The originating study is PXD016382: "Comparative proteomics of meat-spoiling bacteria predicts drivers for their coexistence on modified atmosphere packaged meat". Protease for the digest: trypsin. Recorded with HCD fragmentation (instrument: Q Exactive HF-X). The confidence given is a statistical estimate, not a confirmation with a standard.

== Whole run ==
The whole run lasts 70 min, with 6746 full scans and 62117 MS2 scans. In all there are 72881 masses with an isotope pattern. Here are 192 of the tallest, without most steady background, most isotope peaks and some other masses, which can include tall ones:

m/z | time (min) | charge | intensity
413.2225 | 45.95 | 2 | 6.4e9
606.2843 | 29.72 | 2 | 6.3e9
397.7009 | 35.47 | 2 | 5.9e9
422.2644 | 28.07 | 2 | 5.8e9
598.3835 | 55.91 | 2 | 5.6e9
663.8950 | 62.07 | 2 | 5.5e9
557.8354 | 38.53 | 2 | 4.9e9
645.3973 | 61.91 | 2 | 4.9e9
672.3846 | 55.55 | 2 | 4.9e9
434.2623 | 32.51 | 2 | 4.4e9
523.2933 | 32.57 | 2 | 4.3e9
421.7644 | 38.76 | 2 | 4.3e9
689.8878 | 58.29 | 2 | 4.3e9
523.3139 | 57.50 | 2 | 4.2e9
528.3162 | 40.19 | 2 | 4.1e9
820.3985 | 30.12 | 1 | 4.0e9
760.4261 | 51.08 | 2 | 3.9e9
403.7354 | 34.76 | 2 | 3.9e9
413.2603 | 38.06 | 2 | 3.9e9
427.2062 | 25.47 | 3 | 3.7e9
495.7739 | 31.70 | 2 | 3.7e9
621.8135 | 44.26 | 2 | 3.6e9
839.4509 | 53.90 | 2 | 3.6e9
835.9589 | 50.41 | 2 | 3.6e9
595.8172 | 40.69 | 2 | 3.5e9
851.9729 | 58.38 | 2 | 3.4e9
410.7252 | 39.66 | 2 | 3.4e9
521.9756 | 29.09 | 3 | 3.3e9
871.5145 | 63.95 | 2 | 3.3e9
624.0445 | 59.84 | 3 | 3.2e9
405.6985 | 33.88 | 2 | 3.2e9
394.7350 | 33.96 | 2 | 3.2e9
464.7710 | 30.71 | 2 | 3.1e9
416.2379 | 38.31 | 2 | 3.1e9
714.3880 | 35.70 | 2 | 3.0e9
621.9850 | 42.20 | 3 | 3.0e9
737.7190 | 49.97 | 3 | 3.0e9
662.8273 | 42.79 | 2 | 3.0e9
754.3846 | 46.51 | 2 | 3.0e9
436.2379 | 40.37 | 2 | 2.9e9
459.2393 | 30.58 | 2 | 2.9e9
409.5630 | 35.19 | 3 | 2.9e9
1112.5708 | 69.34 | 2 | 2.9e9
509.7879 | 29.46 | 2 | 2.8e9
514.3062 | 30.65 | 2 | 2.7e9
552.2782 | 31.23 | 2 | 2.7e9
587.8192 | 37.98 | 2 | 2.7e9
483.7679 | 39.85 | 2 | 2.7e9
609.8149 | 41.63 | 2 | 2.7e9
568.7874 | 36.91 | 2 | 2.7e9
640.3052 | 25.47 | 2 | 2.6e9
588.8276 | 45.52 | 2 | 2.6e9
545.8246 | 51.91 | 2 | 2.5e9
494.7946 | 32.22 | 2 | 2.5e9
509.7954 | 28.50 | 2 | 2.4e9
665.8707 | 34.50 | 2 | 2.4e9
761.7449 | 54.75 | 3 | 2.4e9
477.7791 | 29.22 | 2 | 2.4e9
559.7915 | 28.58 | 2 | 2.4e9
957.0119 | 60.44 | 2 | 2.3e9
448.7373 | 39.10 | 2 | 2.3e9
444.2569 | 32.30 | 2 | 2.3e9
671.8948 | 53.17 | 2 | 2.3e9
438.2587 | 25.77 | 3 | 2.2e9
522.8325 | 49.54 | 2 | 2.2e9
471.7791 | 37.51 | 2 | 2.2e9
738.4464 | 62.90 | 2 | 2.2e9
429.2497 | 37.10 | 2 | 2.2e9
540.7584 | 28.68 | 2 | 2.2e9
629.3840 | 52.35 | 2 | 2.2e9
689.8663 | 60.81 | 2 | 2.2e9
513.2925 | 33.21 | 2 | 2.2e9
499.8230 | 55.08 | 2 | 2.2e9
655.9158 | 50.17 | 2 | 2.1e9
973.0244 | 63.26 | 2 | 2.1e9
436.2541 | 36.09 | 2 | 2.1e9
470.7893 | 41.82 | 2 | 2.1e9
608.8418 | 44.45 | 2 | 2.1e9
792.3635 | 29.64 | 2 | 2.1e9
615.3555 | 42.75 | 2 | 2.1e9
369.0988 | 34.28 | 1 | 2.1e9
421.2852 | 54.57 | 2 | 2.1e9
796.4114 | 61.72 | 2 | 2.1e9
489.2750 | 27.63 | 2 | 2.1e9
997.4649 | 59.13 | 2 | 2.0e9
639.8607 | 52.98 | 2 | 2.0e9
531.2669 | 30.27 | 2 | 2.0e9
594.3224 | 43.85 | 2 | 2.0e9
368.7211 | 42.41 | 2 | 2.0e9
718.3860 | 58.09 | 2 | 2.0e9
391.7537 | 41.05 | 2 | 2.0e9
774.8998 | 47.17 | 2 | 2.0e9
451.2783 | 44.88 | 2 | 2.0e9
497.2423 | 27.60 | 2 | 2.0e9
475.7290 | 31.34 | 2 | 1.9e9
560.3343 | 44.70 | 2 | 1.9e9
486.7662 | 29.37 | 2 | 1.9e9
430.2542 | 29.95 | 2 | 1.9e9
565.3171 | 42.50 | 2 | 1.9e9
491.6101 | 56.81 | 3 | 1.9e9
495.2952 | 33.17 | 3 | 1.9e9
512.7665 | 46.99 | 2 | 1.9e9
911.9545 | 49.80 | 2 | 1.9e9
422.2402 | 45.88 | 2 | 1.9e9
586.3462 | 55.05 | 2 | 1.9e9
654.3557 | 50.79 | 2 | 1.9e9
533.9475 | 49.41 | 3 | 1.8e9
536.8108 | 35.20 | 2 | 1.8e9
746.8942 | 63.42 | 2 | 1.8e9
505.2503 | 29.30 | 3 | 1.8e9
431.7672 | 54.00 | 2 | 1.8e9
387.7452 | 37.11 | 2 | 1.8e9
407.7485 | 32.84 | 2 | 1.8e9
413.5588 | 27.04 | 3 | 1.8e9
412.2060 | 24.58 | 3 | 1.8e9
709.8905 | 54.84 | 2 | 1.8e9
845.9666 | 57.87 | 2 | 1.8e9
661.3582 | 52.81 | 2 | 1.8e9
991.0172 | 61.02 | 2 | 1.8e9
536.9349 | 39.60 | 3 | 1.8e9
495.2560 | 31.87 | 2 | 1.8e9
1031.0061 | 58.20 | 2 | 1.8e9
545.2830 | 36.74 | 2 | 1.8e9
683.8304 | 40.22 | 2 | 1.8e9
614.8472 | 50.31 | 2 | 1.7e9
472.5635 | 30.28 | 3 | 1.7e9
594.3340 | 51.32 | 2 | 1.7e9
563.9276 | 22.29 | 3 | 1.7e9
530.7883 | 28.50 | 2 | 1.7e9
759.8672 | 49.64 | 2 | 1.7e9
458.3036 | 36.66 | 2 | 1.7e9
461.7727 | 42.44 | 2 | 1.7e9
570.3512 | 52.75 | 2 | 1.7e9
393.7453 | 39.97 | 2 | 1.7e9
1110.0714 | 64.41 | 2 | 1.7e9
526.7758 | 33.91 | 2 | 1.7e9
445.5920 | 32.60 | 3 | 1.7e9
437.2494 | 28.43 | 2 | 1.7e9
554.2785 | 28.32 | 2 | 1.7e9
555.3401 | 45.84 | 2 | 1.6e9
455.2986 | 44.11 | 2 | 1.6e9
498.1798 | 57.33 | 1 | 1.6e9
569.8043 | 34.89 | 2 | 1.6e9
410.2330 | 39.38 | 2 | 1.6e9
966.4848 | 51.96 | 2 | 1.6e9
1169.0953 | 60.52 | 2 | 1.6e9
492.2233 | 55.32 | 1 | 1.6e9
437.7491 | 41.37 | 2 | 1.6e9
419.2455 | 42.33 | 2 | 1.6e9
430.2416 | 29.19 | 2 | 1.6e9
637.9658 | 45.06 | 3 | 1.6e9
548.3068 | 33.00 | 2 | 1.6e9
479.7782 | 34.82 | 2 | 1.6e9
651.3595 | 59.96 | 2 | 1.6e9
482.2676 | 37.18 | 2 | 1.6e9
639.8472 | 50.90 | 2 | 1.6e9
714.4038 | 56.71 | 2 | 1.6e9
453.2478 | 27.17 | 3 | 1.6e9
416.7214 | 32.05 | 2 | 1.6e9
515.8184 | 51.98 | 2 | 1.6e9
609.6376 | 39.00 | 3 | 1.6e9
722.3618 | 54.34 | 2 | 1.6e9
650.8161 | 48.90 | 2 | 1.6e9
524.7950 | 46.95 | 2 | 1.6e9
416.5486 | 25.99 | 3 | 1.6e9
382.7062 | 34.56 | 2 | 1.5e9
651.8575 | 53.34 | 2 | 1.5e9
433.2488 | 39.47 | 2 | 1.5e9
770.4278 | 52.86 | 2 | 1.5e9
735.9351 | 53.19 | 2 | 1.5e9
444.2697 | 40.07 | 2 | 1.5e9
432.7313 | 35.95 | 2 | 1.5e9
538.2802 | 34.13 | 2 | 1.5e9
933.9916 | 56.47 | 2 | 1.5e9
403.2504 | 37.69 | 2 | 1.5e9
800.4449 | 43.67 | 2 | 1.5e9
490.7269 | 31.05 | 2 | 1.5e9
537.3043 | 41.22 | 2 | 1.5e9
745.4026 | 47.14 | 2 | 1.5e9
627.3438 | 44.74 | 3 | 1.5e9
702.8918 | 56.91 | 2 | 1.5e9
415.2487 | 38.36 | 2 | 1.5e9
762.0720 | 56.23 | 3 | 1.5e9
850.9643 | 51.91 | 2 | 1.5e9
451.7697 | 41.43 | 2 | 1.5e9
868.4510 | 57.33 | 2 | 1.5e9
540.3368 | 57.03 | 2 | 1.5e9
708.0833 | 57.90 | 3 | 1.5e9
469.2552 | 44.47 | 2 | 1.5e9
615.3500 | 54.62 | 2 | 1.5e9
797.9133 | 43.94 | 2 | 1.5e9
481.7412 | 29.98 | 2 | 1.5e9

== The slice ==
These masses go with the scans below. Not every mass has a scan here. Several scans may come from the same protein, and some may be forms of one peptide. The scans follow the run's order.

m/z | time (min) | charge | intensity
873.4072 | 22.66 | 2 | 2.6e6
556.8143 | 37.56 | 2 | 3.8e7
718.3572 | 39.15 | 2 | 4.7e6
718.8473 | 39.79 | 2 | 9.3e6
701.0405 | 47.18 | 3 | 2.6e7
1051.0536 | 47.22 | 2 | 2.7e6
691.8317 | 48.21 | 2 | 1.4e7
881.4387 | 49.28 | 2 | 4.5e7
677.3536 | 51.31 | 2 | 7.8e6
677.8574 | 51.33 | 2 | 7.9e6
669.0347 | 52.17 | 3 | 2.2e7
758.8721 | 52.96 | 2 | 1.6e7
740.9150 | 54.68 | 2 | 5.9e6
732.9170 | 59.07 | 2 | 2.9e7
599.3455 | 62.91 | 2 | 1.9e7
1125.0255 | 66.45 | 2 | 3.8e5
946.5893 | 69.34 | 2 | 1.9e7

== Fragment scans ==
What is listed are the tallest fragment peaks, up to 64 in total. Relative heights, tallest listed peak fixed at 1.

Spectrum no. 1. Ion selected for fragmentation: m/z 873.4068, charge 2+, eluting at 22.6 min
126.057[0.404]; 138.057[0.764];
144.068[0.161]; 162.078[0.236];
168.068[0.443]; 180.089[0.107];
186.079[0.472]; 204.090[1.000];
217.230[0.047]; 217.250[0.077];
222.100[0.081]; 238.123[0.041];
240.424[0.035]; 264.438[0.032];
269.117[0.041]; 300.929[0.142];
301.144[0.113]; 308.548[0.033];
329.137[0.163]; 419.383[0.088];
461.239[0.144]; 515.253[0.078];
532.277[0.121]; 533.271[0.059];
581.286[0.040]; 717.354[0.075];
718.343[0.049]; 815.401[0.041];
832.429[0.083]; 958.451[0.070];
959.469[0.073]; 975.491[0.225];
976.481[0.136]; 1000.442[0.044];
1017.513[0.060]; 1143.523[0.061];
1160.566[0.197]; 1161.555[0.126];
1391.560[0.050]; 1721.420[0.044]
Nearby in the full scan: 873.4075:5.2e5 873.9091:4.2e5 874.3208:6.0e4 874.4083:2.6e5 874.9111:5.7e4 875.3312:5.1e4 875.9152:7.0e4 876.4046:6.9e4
Possible peptides: unidentified

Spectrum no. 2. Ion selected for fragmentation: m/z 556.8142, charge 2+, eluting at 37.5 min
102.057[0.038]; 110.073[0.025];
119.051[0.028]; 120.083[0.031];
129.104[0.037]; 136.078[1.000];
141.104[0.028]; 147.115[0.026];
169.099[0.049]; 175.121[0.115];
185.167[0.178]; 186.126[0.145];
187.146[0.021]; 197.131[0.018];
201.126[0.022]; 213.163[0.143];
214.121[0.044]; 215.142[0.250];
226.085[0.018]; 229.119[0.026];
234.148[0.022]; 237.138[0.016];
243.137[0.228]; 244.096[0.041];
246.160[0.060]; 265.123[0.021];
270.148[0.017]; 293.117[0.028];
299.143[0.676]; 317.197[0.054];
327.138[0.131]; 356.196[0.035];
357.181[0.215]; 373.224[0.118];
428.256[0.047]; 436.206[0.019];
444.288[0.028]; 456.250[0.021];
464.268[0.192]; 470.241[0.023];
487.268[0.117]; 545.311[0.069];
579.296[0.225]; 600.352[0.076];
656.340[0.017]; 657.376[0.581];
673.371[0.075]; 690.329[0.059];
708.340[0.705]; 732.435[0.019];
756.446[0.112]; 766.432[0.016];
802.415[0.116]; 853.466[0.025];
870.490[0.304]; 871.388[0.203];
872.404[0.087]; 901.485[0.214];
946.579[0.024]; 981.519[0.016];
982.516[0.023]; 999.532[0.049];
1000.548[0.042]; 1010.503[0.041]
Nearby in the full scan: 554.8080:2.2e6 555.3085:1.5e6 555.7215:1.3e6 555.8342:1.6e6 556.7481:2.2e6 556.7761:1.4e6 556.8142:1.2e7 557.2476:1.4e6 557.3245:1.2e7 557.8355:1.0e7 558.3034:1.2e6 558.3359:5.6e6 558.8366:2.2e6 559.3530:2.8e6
Possible peptides:
- LENVGLNPTR - 0.99
From: 3-phosphoshikimate 1-carboxyvinyltransferase (aroA, A0A7Z8CZ86)
Peak labels: imm(E) (102.057); y1 (175.121); a2 (215.142); b2 (243.137); y3-NH3 (356.196); b3 (357.181); y3 (373.224); a4 (428.256); b4 (456.250); y4-NH3 (470.241); y4 (487.268); y5 (600.352); y6 (657.376); y7 (756.446); y8-NH3 (853.466); y8 (870.490); y9-H2O (981.519); y9-NH3 (982.516); y9 (999.532)
Likely also present: IVVEQGIEAR (2+, m/z 557.33): b2 (213.163); y2 (246.160); y5 (545.311); y6 (673.371); y7 (802.415); y8 (901.485); y9 (1000.548)

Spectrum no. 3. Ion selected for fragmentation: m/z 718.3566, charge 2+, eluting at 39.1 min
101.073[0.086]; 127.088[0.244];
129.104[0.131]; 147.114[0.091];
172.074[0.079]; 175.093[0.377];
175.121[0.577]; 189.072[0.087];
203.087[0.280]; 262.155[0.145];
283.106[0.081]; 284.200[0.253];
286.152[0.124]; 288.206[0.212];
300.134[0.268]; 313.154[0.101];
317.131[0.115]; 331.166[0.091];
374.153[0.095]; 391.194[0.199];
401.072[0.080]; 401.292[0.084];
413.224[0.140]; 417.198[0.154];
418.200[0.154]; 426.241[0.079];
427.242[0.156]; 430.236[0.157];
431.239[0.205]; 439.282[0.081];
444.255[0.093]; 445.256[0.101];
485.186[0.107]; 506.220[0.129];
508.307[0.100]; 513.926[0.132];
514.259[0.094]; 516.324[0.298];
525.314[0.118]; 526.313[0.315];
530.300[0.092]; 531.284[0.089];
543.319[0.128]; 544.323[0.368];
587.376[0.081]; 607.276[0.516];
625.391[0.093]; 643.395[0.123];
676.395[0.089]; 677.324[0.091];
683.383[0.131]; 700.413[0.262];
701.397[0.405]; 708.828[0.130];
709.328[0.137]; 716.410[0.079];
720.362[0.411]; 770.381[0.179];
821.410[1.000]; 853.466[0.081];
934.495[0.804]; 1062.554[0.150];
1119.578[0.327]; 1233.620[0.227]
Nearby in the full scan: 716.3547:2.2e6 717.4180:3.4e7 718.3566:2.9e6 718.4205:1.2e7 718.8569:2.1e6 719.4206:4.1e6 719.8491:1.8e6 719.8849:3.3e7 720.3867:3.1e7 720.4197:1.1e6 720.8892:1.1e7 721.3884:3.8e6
Possible peptides:
- AMNGQLTITDESR - 0.99
From: 3-phosphoshikimate 1-carboxyvinyltransferase (aroA, A0A7Z8CZ86)
Peak labels: imm(Q) (101.073); int NG (172.074); a2 (175.093); y1 (175.121); b2 (203.087); y2 (262.155); int NGQ (300.134); b3 (317.131); b4 (374.153); y3 (391.194); b5-NH3 (485.186); y5 (607.276); y6 (720.362); y7 (821.410); y8 (934.495); y9 (1062.554); y10 (1119.578); y11 (1233.620)

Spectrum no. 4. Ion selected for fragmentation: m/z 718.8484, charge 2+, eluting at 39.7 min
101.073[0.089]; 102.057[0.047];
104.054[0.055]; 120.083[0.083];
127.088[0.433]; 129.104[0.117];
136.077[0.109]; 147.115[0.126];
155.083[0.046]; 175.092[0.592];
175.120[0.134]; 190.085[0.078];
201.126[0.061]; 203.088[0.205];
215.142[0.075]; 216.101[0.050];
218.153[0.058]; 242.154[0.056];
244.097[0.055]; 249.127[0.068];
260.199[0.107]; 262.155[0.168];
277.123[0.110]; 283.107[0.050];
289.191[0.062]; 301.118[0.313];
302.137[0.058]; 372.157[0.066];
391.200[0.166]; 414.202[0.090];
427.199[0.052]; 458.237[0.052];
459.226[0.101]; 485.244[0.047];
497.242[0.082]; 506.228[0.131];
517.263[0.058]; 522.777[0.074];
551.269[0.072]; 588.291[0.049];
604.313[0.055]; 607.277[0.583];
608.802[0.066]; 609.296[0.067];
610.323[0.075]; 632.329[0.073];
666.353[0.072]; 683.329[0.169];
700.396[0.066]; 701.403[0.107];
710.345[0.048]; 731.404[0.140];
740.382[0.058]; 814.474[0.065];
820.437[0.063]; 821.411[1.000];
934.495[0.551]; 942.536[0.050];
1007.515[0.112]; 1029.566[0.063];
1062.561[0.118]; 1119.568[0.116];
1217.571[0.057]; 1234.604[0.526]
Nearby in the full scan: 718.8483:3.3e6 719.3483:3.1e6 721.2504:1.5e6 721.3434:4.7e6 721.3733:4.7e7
Against scan 3, this peptide measures about 0.98 Da heavier. The peaks in common include that scan's b2, y1, y2, y3, y5, y7, y8 and y9. Moved by the same mass: scan 3's y11 to 1234.604.
Possible peptides:
- AMN[Deamidated]GQLTITDESR - 0.99
From: 3-phosphoshikimate 1-carboxyvinyltransferase (aroA, A0A7Z8CZ86)
Peak labels: imm(Q) (101.073); imm(E) (102.057); imm(M) (104.054); a2 (175.092); y1 (175.120); b2 (203.088); int LT (215.142); int QL (242.154); y2 (262.155); int N[Deamidated]GQ (301.118); y3 (391.200); int N[Deamidated]GQL (414.202); y4 (506.228); y9-H2O(2+) (522.777); y5 (607.277); y11-H2O(2+) (608.802); y11-NH3(2+) (609.296); y12(2+) (683.329); y7 (821.411); y8 (934.495); y9 (1062.561); y11-NH3 (1217.571); y11 (1234.604)

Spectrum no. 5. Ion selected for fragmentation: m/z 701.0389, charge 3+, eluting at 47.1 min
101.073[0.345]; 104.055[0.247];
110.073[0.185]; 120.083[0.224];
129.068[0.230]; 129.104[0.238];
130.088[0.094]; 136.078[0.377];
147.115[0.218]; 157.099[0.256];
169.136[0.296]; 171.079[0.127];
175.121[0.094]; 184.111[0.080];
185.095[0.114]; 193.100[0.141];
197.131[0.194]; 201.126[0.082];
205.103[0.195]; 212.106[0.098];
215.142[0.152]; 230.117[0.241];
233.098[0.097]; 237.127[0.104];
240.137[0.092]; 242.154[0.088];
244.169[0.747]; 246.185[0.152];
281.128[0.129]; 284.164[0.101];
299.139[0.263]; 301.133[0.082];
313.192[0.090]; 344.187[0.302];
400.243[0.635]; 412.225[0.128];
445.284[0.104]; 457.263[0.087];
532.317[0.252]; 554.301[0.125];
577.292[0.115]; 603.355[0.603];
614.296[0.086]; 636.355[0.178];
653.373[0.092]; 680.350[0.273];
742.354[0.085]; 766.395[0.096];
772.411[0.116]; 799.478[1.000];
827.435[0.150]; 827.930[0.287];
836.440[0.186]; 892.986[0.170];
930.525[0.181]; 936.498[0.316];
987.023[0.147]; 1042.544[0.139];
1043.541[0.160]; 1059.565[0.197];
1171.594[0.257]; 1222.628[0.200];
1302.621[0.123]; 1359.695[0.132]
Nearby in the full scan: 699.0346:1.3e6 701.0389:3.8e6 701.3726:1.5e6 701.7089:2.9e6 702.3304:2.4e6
Possible peptides:
- GATSLQAIHYEMPVASAQVK - 0.99
From: 3-phosphoshikimate 1-carboxyvinyltransferase (aroA, A0A7Z8CZ86)
Peak labels: a2 (101.073); imm(M) (104.055); imm(H) (110.073); b2 (129.068); y1-H2O (129.104); y1-NH3 (130.088); imm(Y) (136.078); y1 (147.115); int PV-CO (169.136); int PV (197.131); int SL (201.126); b3-H2O (212.106); b3 (230.117); int LQ (242.154); y2 (246.185); b4-H2O (299.139); int HY (301.133); int LQA (313.192); y8(2+) (400.243); b5-H2O (412.225); y4 (445.284); y5 (532.317); int PVASAQ (554.301); b11-H2O(2+) (577.292); y6 (603.355); y12(2+) (680.350); y14(2+) (772.411); y8 (799.478); y15-H2O(2+) (827.435); y15-NH3(2+) (827.930); y15(2+) (836.440); y16(2+) (892.986); y9 (930.525); y17(2+) (936.498); y18(2+) (987.023); b10 (1042.544); b10 isotope (1043.541); y10 (1059.565); b11 (1171.594); y11 (1222.628); b12 (1302.621); y12 (1359.695)

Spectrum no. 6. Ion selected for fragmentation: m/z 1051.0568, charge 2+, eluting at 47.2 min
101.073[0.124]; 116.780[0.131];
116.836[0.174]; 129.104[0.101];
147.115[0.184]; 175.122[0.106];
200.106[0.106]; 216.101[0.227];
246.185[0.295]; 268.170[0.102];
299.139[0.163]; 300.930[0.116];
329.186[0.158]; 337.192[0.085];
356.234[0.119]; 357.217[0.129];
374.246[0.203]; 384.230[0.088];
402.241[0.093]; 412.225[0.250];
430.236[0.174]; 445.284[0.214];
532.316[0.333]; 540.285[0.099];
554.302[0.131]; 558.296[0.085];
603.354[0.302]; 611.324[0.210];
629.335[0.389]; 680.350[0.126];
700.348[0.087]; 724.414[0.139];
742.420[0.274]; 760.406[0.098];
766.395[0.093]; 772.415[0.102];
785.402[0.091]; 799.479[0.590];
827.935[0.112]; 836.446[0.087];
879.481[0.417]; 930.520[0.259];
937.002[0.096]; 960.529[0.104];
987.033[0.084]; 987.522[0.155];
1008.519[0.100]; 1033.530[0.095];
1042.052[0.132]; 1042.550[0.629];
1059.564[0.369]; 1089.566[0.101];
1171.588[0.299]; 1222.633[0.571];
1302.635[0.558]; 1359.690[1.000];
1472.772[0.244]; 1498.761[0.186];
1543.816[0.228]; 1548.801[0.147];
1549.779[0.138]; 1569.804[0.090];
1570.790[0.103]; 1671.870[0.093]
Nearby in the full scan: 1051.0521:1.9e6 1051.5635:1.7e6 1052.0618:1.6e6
Same neutral mass as scan 5, at another charge and at about the same time. The peaks in common include that scan's y9, y10, y11, y12, y12(2+), y14(2+), y15(2+) and y18(2+).
Possible peptides:
- GATSLQAIHYEMPVASAQVK - 0.99
From: 3-phosphoshikimate 1-carboxyvinyltransferase (aroA, A0A7Z8CZ86)
Peak labels: a2 (101.073); y1-H2O (129.104); y1 (147.115); int QA (200.106); y2 (246.185); int PVA (268.170); b4-H2O (299.139); int SLQ (329.186); y3-H2O (356.234); y3-NH3 (357.217); y3 (374.246); a5 (402.241); b5-H2O (412.225); b5 (430.236); y4 (445.284); y5 (532.316); b6-H2O (540.285); int PVASAQ (554.302); b6 (558.296); y6 (603.354); b7-H2O (611.324); b7 (629.335); y12(2+) (680.350); b13(2+) (700.348); b8-H2O (724.414); b8 (742.420); y14(2+) (772.415); b15(2+) (785.402); y8 (799.479); y15-NH3(2+) (827.935); y15(2+) (836.446); b9 (879.481); y9 (930.520); y18(2+) (987.033); p-H2O(2+) (1042.052); b10 (1042.550); y10 (1059.564); b11 (1171.588); y11 (1222.633); b12 (1302.635); y12 (1359.690); y13 (1472.772); b14 (1498.761); y14 (1543.816); b15 (1569.804); y15 (1671.870)

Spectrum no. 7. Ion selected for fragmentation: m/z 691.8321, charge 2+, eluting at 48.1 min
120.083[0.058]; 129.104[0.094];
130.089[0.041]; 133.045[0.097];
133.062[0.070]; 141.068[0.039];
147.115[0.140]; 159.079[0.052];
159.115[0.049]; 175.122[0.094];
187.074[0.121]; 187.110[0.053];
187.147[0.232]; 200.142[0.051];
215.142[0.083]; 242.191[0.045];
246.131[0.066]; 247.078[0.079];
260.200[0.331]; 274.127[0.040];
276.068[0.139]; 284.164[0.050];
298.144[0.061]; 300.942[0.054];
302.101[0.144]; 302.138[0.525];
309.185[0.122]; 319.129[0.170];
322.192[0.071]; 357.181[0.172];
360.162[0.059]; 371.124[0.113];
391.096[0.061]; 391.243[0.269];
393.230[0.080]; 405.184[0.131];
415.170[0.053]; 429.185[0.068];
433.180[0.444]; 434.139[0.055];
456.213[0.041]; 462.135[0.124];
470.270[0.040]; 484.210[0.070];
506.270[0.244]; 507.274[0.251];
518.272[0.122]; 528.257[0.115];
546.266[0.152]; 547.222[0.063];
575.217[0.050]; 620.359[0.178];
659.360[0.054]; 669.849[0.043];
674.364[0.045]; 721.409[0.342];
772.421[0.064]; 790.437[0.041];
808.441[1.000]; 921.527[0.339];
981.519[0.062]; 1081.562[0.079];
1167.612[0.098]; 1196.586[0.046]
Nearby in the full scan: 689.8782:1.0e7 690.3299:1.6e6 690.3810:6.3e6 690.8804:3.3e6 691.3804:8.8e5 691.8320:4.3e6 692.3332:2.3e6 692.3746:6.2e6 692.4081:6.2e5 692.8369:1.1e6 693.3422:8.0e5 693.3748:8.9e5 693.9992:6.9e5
Possible peptides:
- ADDC[Carbamidomethyl]LSTINAFR - 0.99
From: 3-phosphoshikimate 1-carboxyvinyltransferase (aroA, A0A7Z8CZ86)
Peak labels: imm(F) (120.083); imm(C(cam)) (133.045); a2 (159.079); y1 (175.122); b2 (187.074); b3 (302.101); y2 (322.192); int DDC[Carbamidomethyl] (391.096); y3 (393.230); a4 (434.139); b4 (462.135); y4 (507.274); a5 (547.222); b5 (575.217); y5 (620.359); y6 (721.409); y7-H2O (790.437); y7 (808.441); y8 (921.527); y9 (1081.562); y10 (1196.586)

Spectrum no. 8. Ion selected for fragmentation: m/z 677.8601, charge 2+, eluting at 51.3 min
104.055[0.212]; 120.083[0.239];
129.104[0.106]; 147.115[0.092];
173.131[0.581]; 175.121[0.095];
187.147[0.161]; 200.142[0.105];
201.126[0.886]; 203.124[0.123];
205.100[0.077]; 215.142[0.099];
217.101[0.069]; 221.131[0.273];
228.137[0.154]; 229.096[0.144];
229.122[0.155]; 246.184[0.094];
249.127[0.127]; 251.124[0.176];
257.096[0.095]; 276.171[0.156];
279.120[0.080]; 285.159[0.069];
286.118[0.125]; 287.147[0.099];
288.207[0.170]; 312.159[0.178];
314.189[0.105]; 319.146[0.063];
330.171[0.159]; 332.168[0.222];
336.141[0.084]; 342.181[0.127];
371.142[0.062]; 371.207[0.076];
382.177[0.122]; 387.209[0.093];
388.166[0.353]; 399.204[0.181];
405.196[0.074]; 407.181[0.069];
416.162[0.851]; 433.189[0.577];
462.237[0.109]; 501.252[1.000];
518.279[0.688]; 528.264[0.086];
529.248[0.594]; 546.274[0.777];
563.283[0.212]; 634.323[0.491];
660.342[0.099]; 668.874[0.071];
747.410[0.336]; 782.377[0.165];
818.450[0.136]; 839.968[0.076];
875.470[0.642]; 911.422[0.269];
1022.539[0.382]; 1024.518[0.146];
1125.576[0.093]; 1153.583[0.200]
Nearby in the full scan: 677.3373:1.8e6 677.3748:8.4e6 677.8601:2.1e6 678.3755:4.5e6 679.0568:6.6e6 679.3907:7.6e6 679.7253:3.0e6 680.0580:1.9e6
Possible peptides:
- SIMFGAIATGETR via the M+1 peak - 0.99
From: 3-phosphoshikimate 1-carboxyvinyltransferase (aroA, A0A7Z8CZ86)
Peak labels: imm(M) (104.055); imm(F) (120.083); a2 (173.131); y1 (175.121); b2 (201.126); y2 (276.171); b3 (332.168); int MFG (336.141); int MFGA (407.181); y4 (462.237); y5 (563.283); y6 (634.323); y7 (747.410); y8 (818.450); y9 (875.470); y10 (1022.539); y11 (1153.583)

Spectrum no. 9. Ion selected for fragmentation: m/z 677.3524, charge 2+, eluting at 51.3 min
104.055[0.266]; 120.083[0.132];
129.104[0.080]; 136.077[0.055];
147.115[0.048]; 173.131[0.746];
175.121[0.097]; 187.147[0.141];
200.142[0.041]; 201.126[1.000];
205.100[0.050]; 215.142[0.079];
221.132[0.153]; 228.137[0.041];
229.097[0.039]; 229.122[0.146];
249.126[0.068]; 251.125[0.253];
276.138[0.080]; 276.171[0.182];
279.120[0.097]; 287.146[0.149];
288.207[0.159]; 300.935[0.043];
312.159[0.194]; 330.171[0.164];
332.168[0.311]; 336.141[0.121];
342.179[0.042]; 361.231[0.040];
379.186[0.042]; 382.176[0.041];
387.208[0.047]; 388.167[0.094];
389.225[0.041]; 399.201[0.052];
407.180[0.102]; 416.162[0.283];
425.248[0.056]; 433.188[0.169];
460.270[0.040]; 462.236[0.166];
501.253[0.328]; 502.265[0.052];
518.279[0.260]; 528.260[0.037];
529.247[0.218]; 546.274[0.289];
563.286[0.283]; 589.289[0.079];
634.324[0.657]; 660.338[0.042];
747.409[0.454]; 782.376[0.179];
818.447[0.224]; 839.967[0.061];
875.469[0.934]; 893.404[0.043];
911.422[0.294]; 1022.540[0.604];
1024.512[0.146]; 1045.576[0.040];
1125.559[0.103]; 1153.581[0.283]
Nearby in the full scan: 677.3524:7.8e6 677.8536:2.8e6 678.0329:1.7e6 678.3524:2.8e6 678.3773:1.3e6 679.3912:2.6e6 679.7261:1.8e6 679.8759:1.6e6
Possible peptides:
- SIMFGAIATGETR - 0.99
From: 3-phosphoshikimate 1-carboxyvinyltransferase (aroA, A0A7Z8CZ86)
Peak labels: imm(M) (104.055); imm(F) (120.083); a2 (173.131); y1 (175.121); b2 (201.126); int FG (205.100); int MF-CO (251.125); int FGA (276.138); y2 (276.171); int MF (279.120); b3 (332.168); int MFG (336.141); y3-H2O (387.208); int FGAI (389.225); int MFGA (407.180); y4 (462.236); y5 (563.286); b6-H2O (589.289); y6 (634.324); y7 (747.409); y8 (818.447); y9 (875.469); y10 (1022.540); y11 (1153.581)
Likely also present: DLTIESYEDLR (2+, m/z 677.34): b2 (229.122); y2 (288.207); b3 (330.171); y6 (782.376); y7 (911.422); y8 (1024.512); y9 (1125.559)

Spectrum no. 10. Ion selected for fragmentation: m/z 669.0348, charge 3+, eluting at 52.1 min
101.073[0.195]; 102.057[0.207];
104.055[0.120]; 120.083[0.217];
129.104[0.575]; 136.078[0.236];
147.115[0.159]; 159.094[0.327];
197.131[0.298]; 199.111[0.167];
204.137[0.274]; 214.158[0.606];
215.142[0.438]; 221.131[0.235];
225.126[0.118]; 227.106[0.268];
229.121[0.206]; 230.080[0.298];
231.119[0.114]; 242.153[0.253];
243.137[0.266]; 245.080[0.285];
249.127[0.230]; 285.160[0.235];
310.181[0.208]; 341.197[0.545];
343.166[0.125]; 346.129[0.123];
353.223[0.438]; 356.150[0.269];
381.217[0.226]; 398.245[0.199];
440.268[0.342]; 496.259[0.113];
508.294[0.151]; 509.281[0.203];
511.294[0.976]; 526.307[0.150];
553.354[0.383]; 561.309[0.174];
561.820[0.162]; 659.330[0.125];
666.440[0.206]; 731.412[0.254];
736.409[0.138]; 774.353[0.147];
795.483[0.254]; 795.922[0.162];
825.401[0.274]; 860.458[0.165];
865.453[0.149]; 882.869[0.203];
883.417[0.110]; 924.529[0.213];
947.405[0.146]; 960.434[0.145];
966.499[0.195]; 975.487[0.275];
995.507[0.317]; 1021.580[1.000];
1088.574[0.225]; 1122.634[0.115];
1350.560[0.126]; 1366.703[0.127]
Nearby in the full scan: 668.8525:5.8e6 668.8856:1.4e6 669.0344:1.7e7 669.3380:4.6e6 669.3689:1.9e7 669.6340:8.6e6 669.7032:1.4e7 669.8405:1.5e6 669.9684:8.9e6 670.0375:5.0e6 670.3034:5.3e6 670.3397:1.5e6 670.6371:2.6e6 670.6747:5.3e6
Possible peptides:
- QLGVQIDETPEEIIVHGK - 0.99
From: 3-phosphoshikimate 1-carboxyvinyltransferase (aroA, A0A7Z8CZ86)
Peak labels: a1 (101.073); imm(E) (102.057); y1-H2O (129.104); y1 (147.115); int TP (199.111); y2 (204.137); a2 (214.158); int EI-CO (215.142); b2-NH3 (225.126); int PE (227.106); int ID (229.121); b2 (242.153); int EI (243.137); int DE (245.080); int GVQ (285.160); y3 (341.197); int DET (346.129); int PEE (356.150); b4-NH3 (381.217); b4 (398.245); y4 (440.268); b5-H2O (508.294); b5-NH3 (509.281); y9(2+) (511.294); b5 (526.307); y5 (553.354); y10(2+) (561.820); y6 (666.440); b7-H2O (736.409); y7 (795.483); y14-NH3(2+) (795.922); b8-H2O (865.453); y8 (924.529); b9-H2O (966.499); y9 (1021.580); y10 (1122.634); y12 (1366.703)
Likely also present: FTLDEGLSEAVR (2+, m/z 668.85): b2 (249.127); y5 (561.309); y7 (731.412); y8 (860.458); y9 (975.487); y10 (1088.574)

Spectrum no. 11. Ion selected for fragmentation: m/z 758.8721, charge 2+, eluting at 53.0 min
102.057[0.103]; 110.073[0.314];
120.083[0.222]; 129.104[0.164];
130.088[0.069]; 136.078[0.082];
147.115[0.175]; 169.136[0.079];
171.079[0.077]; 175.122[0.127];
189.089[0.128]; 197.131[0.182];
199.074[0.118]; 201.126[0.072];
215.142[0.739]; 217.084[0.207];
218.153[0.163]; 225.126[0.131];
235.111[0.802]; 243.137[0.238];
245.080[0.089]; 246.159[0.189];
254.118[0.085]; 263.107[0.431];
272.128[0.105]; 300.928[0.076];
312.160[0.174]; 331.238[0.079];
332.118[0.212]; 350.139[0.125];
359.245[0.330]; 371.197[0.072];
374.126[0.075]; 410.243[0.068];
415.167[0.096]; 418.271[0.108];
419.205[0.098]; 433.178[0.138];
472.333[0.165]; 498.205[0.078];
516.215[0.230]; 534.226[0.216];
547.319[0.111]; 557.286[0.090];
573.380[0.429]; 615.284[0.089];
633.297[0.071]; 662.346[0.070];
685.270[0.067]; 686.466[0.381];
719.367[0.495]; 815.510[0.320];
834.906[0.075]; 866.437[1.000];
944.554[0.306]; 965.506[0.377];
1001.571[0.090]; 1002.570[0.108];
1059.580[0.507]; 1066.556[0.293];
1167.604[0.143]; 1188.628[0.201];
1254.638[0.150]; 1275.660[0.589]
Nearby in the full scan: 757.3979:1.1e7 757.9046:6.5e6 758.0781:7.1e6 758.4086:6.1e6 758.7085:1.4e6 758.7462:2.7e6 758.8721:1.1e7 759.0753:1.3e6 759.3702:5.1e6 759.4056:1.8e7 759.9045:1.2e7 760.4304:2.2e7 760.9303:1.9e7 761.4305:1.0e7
Possible peptides:
- DFSTTVFGDESIAK - 0.99
From: 3-phosphoshikimate 1-carboxyvinyltransferase (aroA, A0A7Z8CZ86)
Peak labels: imm(E) (102.057); imm(F) (120.083); y1-H2O (129.104); y1-NH3 (130.088); y1 (147.115); int ST-H2O (171.079); int ST (189.089); int ES-H2O (199.074); y2-NH3 (201.126); int ES (217.084); y2 (218.153); a2 (235.111); int DE (245.080); b2 (263.107); y3 (331.238); b3 (350.139); y4 (418.271); b4-H2O (433.178); b5-H2O (534.226); y5 (547.319); b6-H2O (633.297); y6 (662.346); y7 (719.367); y8 (866.437); y9 (965.506); y10 (1066.556); y11 (1167.604); y12 (1254.638)
Likely also present: ELSEDEELTILAR (2+, m/z 759.40): y1 (175.122); b2 (243.137); y2 (246.159); y3 (359.245); y4 (472.333); y5 (573.380); y6 (686.466); y7 (815.510); y8 (944.554); y9 (1059.580); y10 (1188.628); y11 (1275.660)

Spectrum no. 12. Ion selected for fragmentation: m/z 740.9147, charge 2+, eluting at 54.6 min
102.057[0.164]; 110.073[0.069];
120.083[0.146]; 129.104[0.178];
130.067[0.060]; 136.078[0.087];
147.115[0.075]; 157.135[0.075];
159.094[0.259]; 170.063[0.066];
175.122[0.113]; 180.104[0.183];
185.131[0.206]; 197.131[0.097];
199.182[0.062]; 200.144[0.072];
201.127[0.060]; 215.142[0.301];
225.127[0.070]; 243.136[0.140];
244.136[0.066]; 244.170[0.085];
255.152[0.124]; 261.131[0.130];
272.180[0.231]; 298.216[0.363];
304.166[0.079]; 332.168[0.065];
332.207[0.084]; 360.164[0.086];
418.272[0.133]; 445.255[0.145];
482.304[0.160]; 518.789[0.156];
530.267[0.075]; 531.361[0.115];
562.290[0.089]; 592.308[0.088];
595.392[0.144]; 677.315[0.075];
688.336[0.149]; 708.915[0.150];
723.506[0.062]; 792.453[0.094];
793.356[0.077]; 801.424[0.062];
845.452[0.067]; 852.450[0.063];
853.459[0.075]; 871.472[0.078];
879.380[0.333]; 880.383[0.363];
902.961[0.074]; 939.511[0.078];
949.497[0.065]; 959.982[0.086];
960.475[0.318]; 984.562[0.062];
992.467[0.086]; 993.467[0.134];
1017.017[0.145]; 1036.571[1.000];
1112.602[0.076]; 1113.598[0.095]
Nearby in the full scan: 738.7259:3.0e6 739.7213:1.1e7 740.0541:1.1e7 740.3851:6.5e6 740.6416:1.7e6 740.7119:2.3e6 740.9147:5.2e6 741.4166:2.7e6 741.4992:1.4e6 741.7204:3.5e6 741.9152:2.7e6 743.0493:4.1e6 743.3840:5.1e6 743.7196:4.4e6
Possible peptides:
- LALM[Oxidation]PFGAQVVYR - 0.90
From: YccF family protein (CKN69_04465, A0A2R7ZUI3)
Peak labels: imm(F) (120.083); imm(Y) (136.078); a2 (157.135); y1 (175.122); b2 (185.131); b3 (298.216); int ALM[Oxidation] (332.168); b4 (445.255); y9(2+) (518.789); y10(2+) (592.308); p-CH4SO(2+) (708.915); y7 (792.453); y8 (939.511); y9 (1036.571)
Likely also present: ELGVDKVELELLSDDTENAK (3+, m/z 739.72): y1 (147.115); b2 (243.136); y5 (562.290); y6 (677.315); y8 (879.380); y9 (992.467); b10 (1112.602)

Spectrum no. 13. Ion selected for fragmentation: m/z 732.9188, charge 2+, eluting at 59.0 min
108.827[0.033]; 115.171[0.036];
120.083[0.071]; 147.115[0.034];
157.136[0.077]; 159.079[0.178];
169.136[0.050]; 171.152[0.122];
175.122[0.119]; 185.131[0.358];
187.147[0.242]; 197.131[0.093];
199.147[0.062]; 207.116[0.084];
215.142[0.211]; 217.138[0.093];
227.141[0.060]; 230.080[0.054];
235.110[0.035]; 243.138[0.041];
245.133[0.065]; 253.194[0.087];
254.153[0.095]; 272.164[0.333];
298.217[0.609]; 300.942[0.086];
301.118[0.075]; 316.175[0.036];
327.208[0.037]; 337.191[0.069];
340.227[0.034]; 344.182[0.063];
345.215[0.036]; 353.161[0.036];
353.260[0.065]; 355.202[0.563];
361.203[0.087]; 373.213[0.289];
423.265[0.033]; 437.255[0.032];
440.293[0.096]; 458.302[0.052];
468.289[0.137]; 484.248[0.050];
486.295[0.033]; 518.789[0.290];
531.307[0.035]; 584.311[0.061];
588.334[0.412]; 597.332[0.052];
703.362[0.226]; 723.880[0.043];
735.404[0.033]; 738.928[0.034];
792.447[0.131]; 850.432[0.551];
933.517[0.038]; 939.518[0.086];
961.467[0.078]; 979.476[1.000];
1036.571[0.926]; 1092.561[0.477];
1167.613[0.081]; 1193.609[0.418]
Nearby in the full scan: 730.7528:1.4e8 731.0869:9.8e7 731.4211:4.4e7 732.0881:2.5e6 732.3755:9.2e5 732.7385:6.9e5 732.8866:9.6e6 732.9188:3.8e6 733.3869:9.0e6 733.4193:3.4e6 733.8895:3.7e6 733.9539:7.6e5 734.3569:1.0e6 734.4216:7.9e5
Relative to scan 12, the neutral mass is about 15.99 Da lighter. Shared peaks include that scan's b2, b3, y1, y7, y8, y9 and y9(2+). Moved by the same mass, divided by the ion's charge: scan 12's y10(2+) to 584.311.
Possible peptides:
- LALMPFGAQVVYR - 0.99
From: YccF family protein (CKN69_04465, A0A2R7ZUI3)
Peak labels: imm(F) (120.083); a2 (157.136); y1 (175.122); b2 (185.131); b3 (298.217); int ALM (316.175); int QVV (327.208); y3 (437.255); y9(2+) (518.789); y10(2+) (584.311); y7 (792.447); y8 (939.518); y9 (1036.571); y10 (1167.613)
Likely also present: TGLTIEFDGGIWR (2+, m/z 732.89): b2 (159.079); b3 (272.164); y2 (361.203); b4 (373.213); y4 (531.307); y5 (588.334); y6 (703.362); y7 (850.432); y8 (979.476); y9 (1092.561); y10 (1193.609)

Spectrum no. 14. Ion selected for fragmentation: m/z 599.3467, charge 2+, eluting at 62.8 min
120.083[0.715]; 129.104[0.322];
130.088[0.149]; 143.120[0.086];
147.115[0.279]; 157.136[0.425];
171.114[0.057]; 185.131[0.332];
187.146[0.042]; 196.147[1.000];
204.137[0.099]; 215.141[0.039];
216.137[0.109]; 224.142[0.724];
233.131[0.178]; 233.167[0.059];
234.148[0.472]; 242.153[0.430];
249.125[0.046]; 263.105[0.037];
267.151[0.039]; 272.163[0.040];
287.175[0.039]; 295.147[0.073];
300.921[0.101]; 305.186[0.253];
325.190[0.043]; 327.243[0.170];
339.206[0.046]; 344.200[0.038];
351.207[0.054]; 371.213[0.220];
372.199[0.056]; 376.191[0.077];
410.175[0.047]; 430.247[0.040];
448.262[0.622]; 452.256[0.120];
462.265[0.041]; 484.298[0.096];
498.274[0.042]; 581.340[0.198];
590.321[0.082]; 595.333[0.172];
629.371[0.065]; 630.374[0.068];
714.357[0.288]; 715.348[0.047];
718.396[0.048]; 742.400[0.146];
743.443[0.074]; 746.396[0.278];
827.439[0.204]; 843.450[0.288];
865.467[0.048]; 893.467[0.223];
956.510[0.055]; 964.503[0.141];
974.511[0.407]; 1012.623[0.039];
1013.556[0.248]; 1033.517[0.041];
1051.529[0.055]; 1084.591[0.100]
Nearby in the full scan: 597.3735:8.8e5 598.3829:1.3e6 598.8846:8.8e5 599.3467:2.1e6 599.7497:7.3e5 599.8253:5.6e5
Possible peptides:
- LAGLTFFPFGK - 0.99
From: YccF family protein (CKN69_04465, A0A2R7ZUI3)
Peak labels: imm(F) (120.083); y1-H2O (129.104); y1-NH3 (130.088); int GL-CO (143.120); y1 (147.115); a2 (157.136); int GL (171.114); b2 (185.131); int LT-CO (187.146); y2 (204.137); int LT (215.141); b3-H2O (224.142); b3 (242.153); int TF (249.125); int FF-CO (267.151); int GLT (272.163); int FF (295.147); y3 (351.207); y4-H2O (430.247); y4 (448.262); y9-H2O(2+) (498.274); y5 (595.333); y6 (742.400); y7 (843.450); y9 (1013.556); y10 (1084.591)

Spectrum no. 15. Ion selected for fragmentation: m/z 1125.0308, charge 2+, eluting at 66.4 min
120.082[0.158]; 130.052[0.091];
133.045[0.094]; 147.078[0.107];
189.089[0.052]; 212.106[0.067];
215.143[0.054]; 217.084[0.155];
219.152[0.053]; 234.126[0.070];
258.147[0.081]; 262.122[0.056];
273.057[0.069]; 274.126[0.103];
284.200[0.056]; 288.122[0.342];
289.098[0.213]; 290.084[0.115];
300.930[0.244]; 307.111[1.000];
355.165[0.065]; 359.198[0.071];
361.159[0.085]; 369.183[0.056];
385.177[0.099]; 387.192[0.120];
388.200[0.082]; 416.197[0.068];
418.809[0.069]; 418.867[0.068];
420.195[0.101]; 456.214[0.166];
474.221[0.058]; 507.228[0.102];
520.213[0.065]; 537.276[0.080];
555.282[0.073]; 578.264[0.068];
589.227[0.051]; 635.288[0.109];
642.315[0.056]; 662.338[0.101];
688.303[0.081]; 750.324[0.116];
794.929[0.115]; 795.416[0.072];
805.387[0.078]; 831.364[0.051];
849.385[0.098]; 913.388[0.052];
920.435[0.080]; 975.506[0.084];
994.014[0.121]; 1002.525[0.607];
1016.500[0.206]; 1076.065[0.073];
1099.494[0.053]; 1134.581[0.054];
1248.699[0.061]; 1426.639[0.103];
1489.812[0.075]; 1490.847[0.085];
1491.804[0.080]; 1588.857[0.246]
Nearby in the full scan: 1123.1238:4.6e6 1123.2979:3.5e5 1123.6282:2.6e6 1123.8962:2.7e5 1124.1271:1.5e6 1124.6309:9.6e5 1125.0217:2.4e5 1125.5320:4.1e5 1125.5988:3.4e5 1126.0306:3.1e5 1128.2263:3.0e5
Possible peptides:
- SEAVSVSYPNFFEDVASLC[Carbamidomethyl]Q - 0.90
From: 3-phosphoshikimate 1-carboxyvinyltransferase (aroA, A0A7Z8CZ86)
Peak labels: imm(F) (120.082); y1-NH3 (130.052); imm(C(cam)) (133.045); y1 (147.078); a2 (189.089); int PN (212.106); b2 (217.084); int NF-CO (234.126); int AVS (258.147); int NF (262.122); int LC[Carbamidomethyl] (274.126); b3 (288.122); y2-H2O (289.098); y2-NH3 (290.084); y2 (307.111); a4 (359.198); int SLC[Carbamidomethyl] (361.159); b4-H2O (369.183); b4 (387.192); y3 (420.195); b5-H2O (456.214); b5 (474.221); y4 (507.228); b6-H2O (555.282); y5 (578.264); int PNFFE (635.288); b7-H2O (642.315); b8-H2O (805.387); b9 (920.435); y12 (1426.639)

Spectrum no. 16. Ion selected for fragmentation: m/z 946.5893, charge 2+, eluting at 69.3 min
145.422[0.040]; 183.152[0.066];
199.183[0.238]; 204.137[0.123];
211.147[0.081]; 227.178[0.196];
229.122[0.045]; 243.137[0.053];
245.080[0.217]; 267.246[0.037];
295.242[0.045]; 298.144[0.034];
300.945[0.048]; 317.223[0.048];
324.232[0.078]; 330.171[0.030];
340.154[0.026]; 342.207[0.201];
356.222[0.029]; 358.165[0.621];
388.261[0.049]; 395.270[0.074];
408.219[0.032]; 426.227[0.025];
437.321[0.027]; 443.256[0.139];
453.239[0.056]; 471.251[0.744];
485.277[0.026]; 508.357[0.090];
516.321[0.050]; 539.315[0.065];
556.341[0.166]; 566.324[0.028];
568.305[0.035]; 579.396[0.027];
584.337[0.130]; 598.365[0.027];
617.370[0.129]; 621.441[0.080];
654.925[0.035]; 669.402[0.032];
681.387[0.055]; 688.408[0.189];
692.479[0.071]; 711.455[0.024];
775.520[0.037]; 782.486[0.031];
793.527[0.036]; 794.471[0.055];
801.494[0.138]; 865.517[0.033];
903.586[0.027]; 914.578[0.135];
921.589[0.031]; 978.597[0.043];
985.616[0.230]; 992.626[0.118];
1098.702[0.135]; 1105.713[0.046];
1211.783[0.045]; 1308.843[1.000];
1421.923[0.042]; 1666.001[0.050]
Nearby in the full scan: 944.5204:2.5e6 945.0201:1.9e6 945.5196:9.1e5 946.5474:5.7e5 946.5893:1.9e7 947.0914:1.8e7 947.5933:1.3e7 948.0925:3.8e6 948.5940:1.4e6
Possible peptides:
- LIDELPIIALLATQAIGK - 0.99
From: 3-phosphoshikimate 1-carboxyvinyltransferase (aroA, A0A7Z8CZ86)
Peak labels: int LP-CO (183.152); a2 (199.183); y2 (204.137); int LP (211.147); b2 (227.178); int ID (229.122); int EL (243.137); int DE (245.080); y3 (317.223); int LPI (324.232); int IDE-H2O (340.154); b3 (342.207); int IDE (358.165); y4 (388.261); int PIIA (395.270); int LPII (437.321); a4 (443.256); b4-H2O (453.239); b4 (471.251); int PIIAL (508.357); y5 (516.321); a5 (556.341); b5-H2O (566.324); b5 (584.337); y6 (617.370); int PIIALL (621.441); y13(2+) (654.925); b6 (681.387); y7 (688.408); b7 (794.471); y8 (801.494); y9 (914.578); b9 (978.597); y10 (985.616); y11 (1098.702); y12 (1211.783); y13 (1308.843); y14 (1421.923); y16 (1666.001)

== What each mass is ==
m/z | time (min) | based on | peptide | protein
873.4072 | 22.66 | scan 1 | unknown | -
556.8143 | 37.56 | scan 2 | LENVGLNPTR | aroA
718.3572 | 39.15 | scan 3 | AMNGQLTITDESR | aroA
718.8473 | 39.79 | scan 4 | AMN[Deamidated]GQLTITDESR | aroA
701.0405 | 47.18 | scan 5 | GATSLQAIHYEMPVASAQVK | aroA
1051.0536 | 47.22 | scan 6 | GATSLQAIHYEMPVASAQVK | aroA
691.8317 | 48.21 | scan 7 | ADDC[Carbamidomethyl]LSTINAFR | aroA
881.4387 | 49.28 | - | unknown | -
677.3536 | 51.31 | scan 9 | SIMFGAIATGETR | aroA
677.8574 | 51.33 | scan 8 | SIMFGAIATGETR via the M+1 peak | aroA
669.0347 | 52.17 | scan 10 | QLGVQIDETPEEIIVHGK | aroA
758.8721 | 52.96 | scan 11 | DFSTTVFGDESIAK | aroA
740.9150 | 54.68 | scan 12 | LALM[Oxidation]PFGAQVVYR | YccF family protein (A0A2R7ZUI3)
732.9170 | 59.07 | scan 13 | LALMPFGAQVVYR | YccF family protein (A0A2R7ZUI3)
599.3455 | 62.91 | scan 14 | LAGLTFFPFGK | YccF family protein (A0A2R7ZUI3)
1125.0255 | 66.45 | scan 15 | SEAVSVSYPNFFEDVASLC[Carbamidomethyl]Q | aroA
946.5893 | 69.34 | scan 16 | LIDELPIIALLATQAIGK | aroA

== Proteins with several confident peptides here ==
- Scans 2, 3, 4, 5, 6, 7, 8, 9, 10, 11, 15 and 16: 9 peptides of 3-phosphoshikimate 1-carboxyvinyltransferase (aroA, A0A7Z8CZ86). These scans cover residues 26-38, 45-74, 106-119, 151-170, 253-262, 271-283, 312-329 and 409-428 of its 428 residues.
- Scans 12, 13 and 14: 2 peptides of YccF family protein (CKN69_04465, A0A2R7ZUI3). These scans cover residues 44-54 and 109-121 of its 122 residues.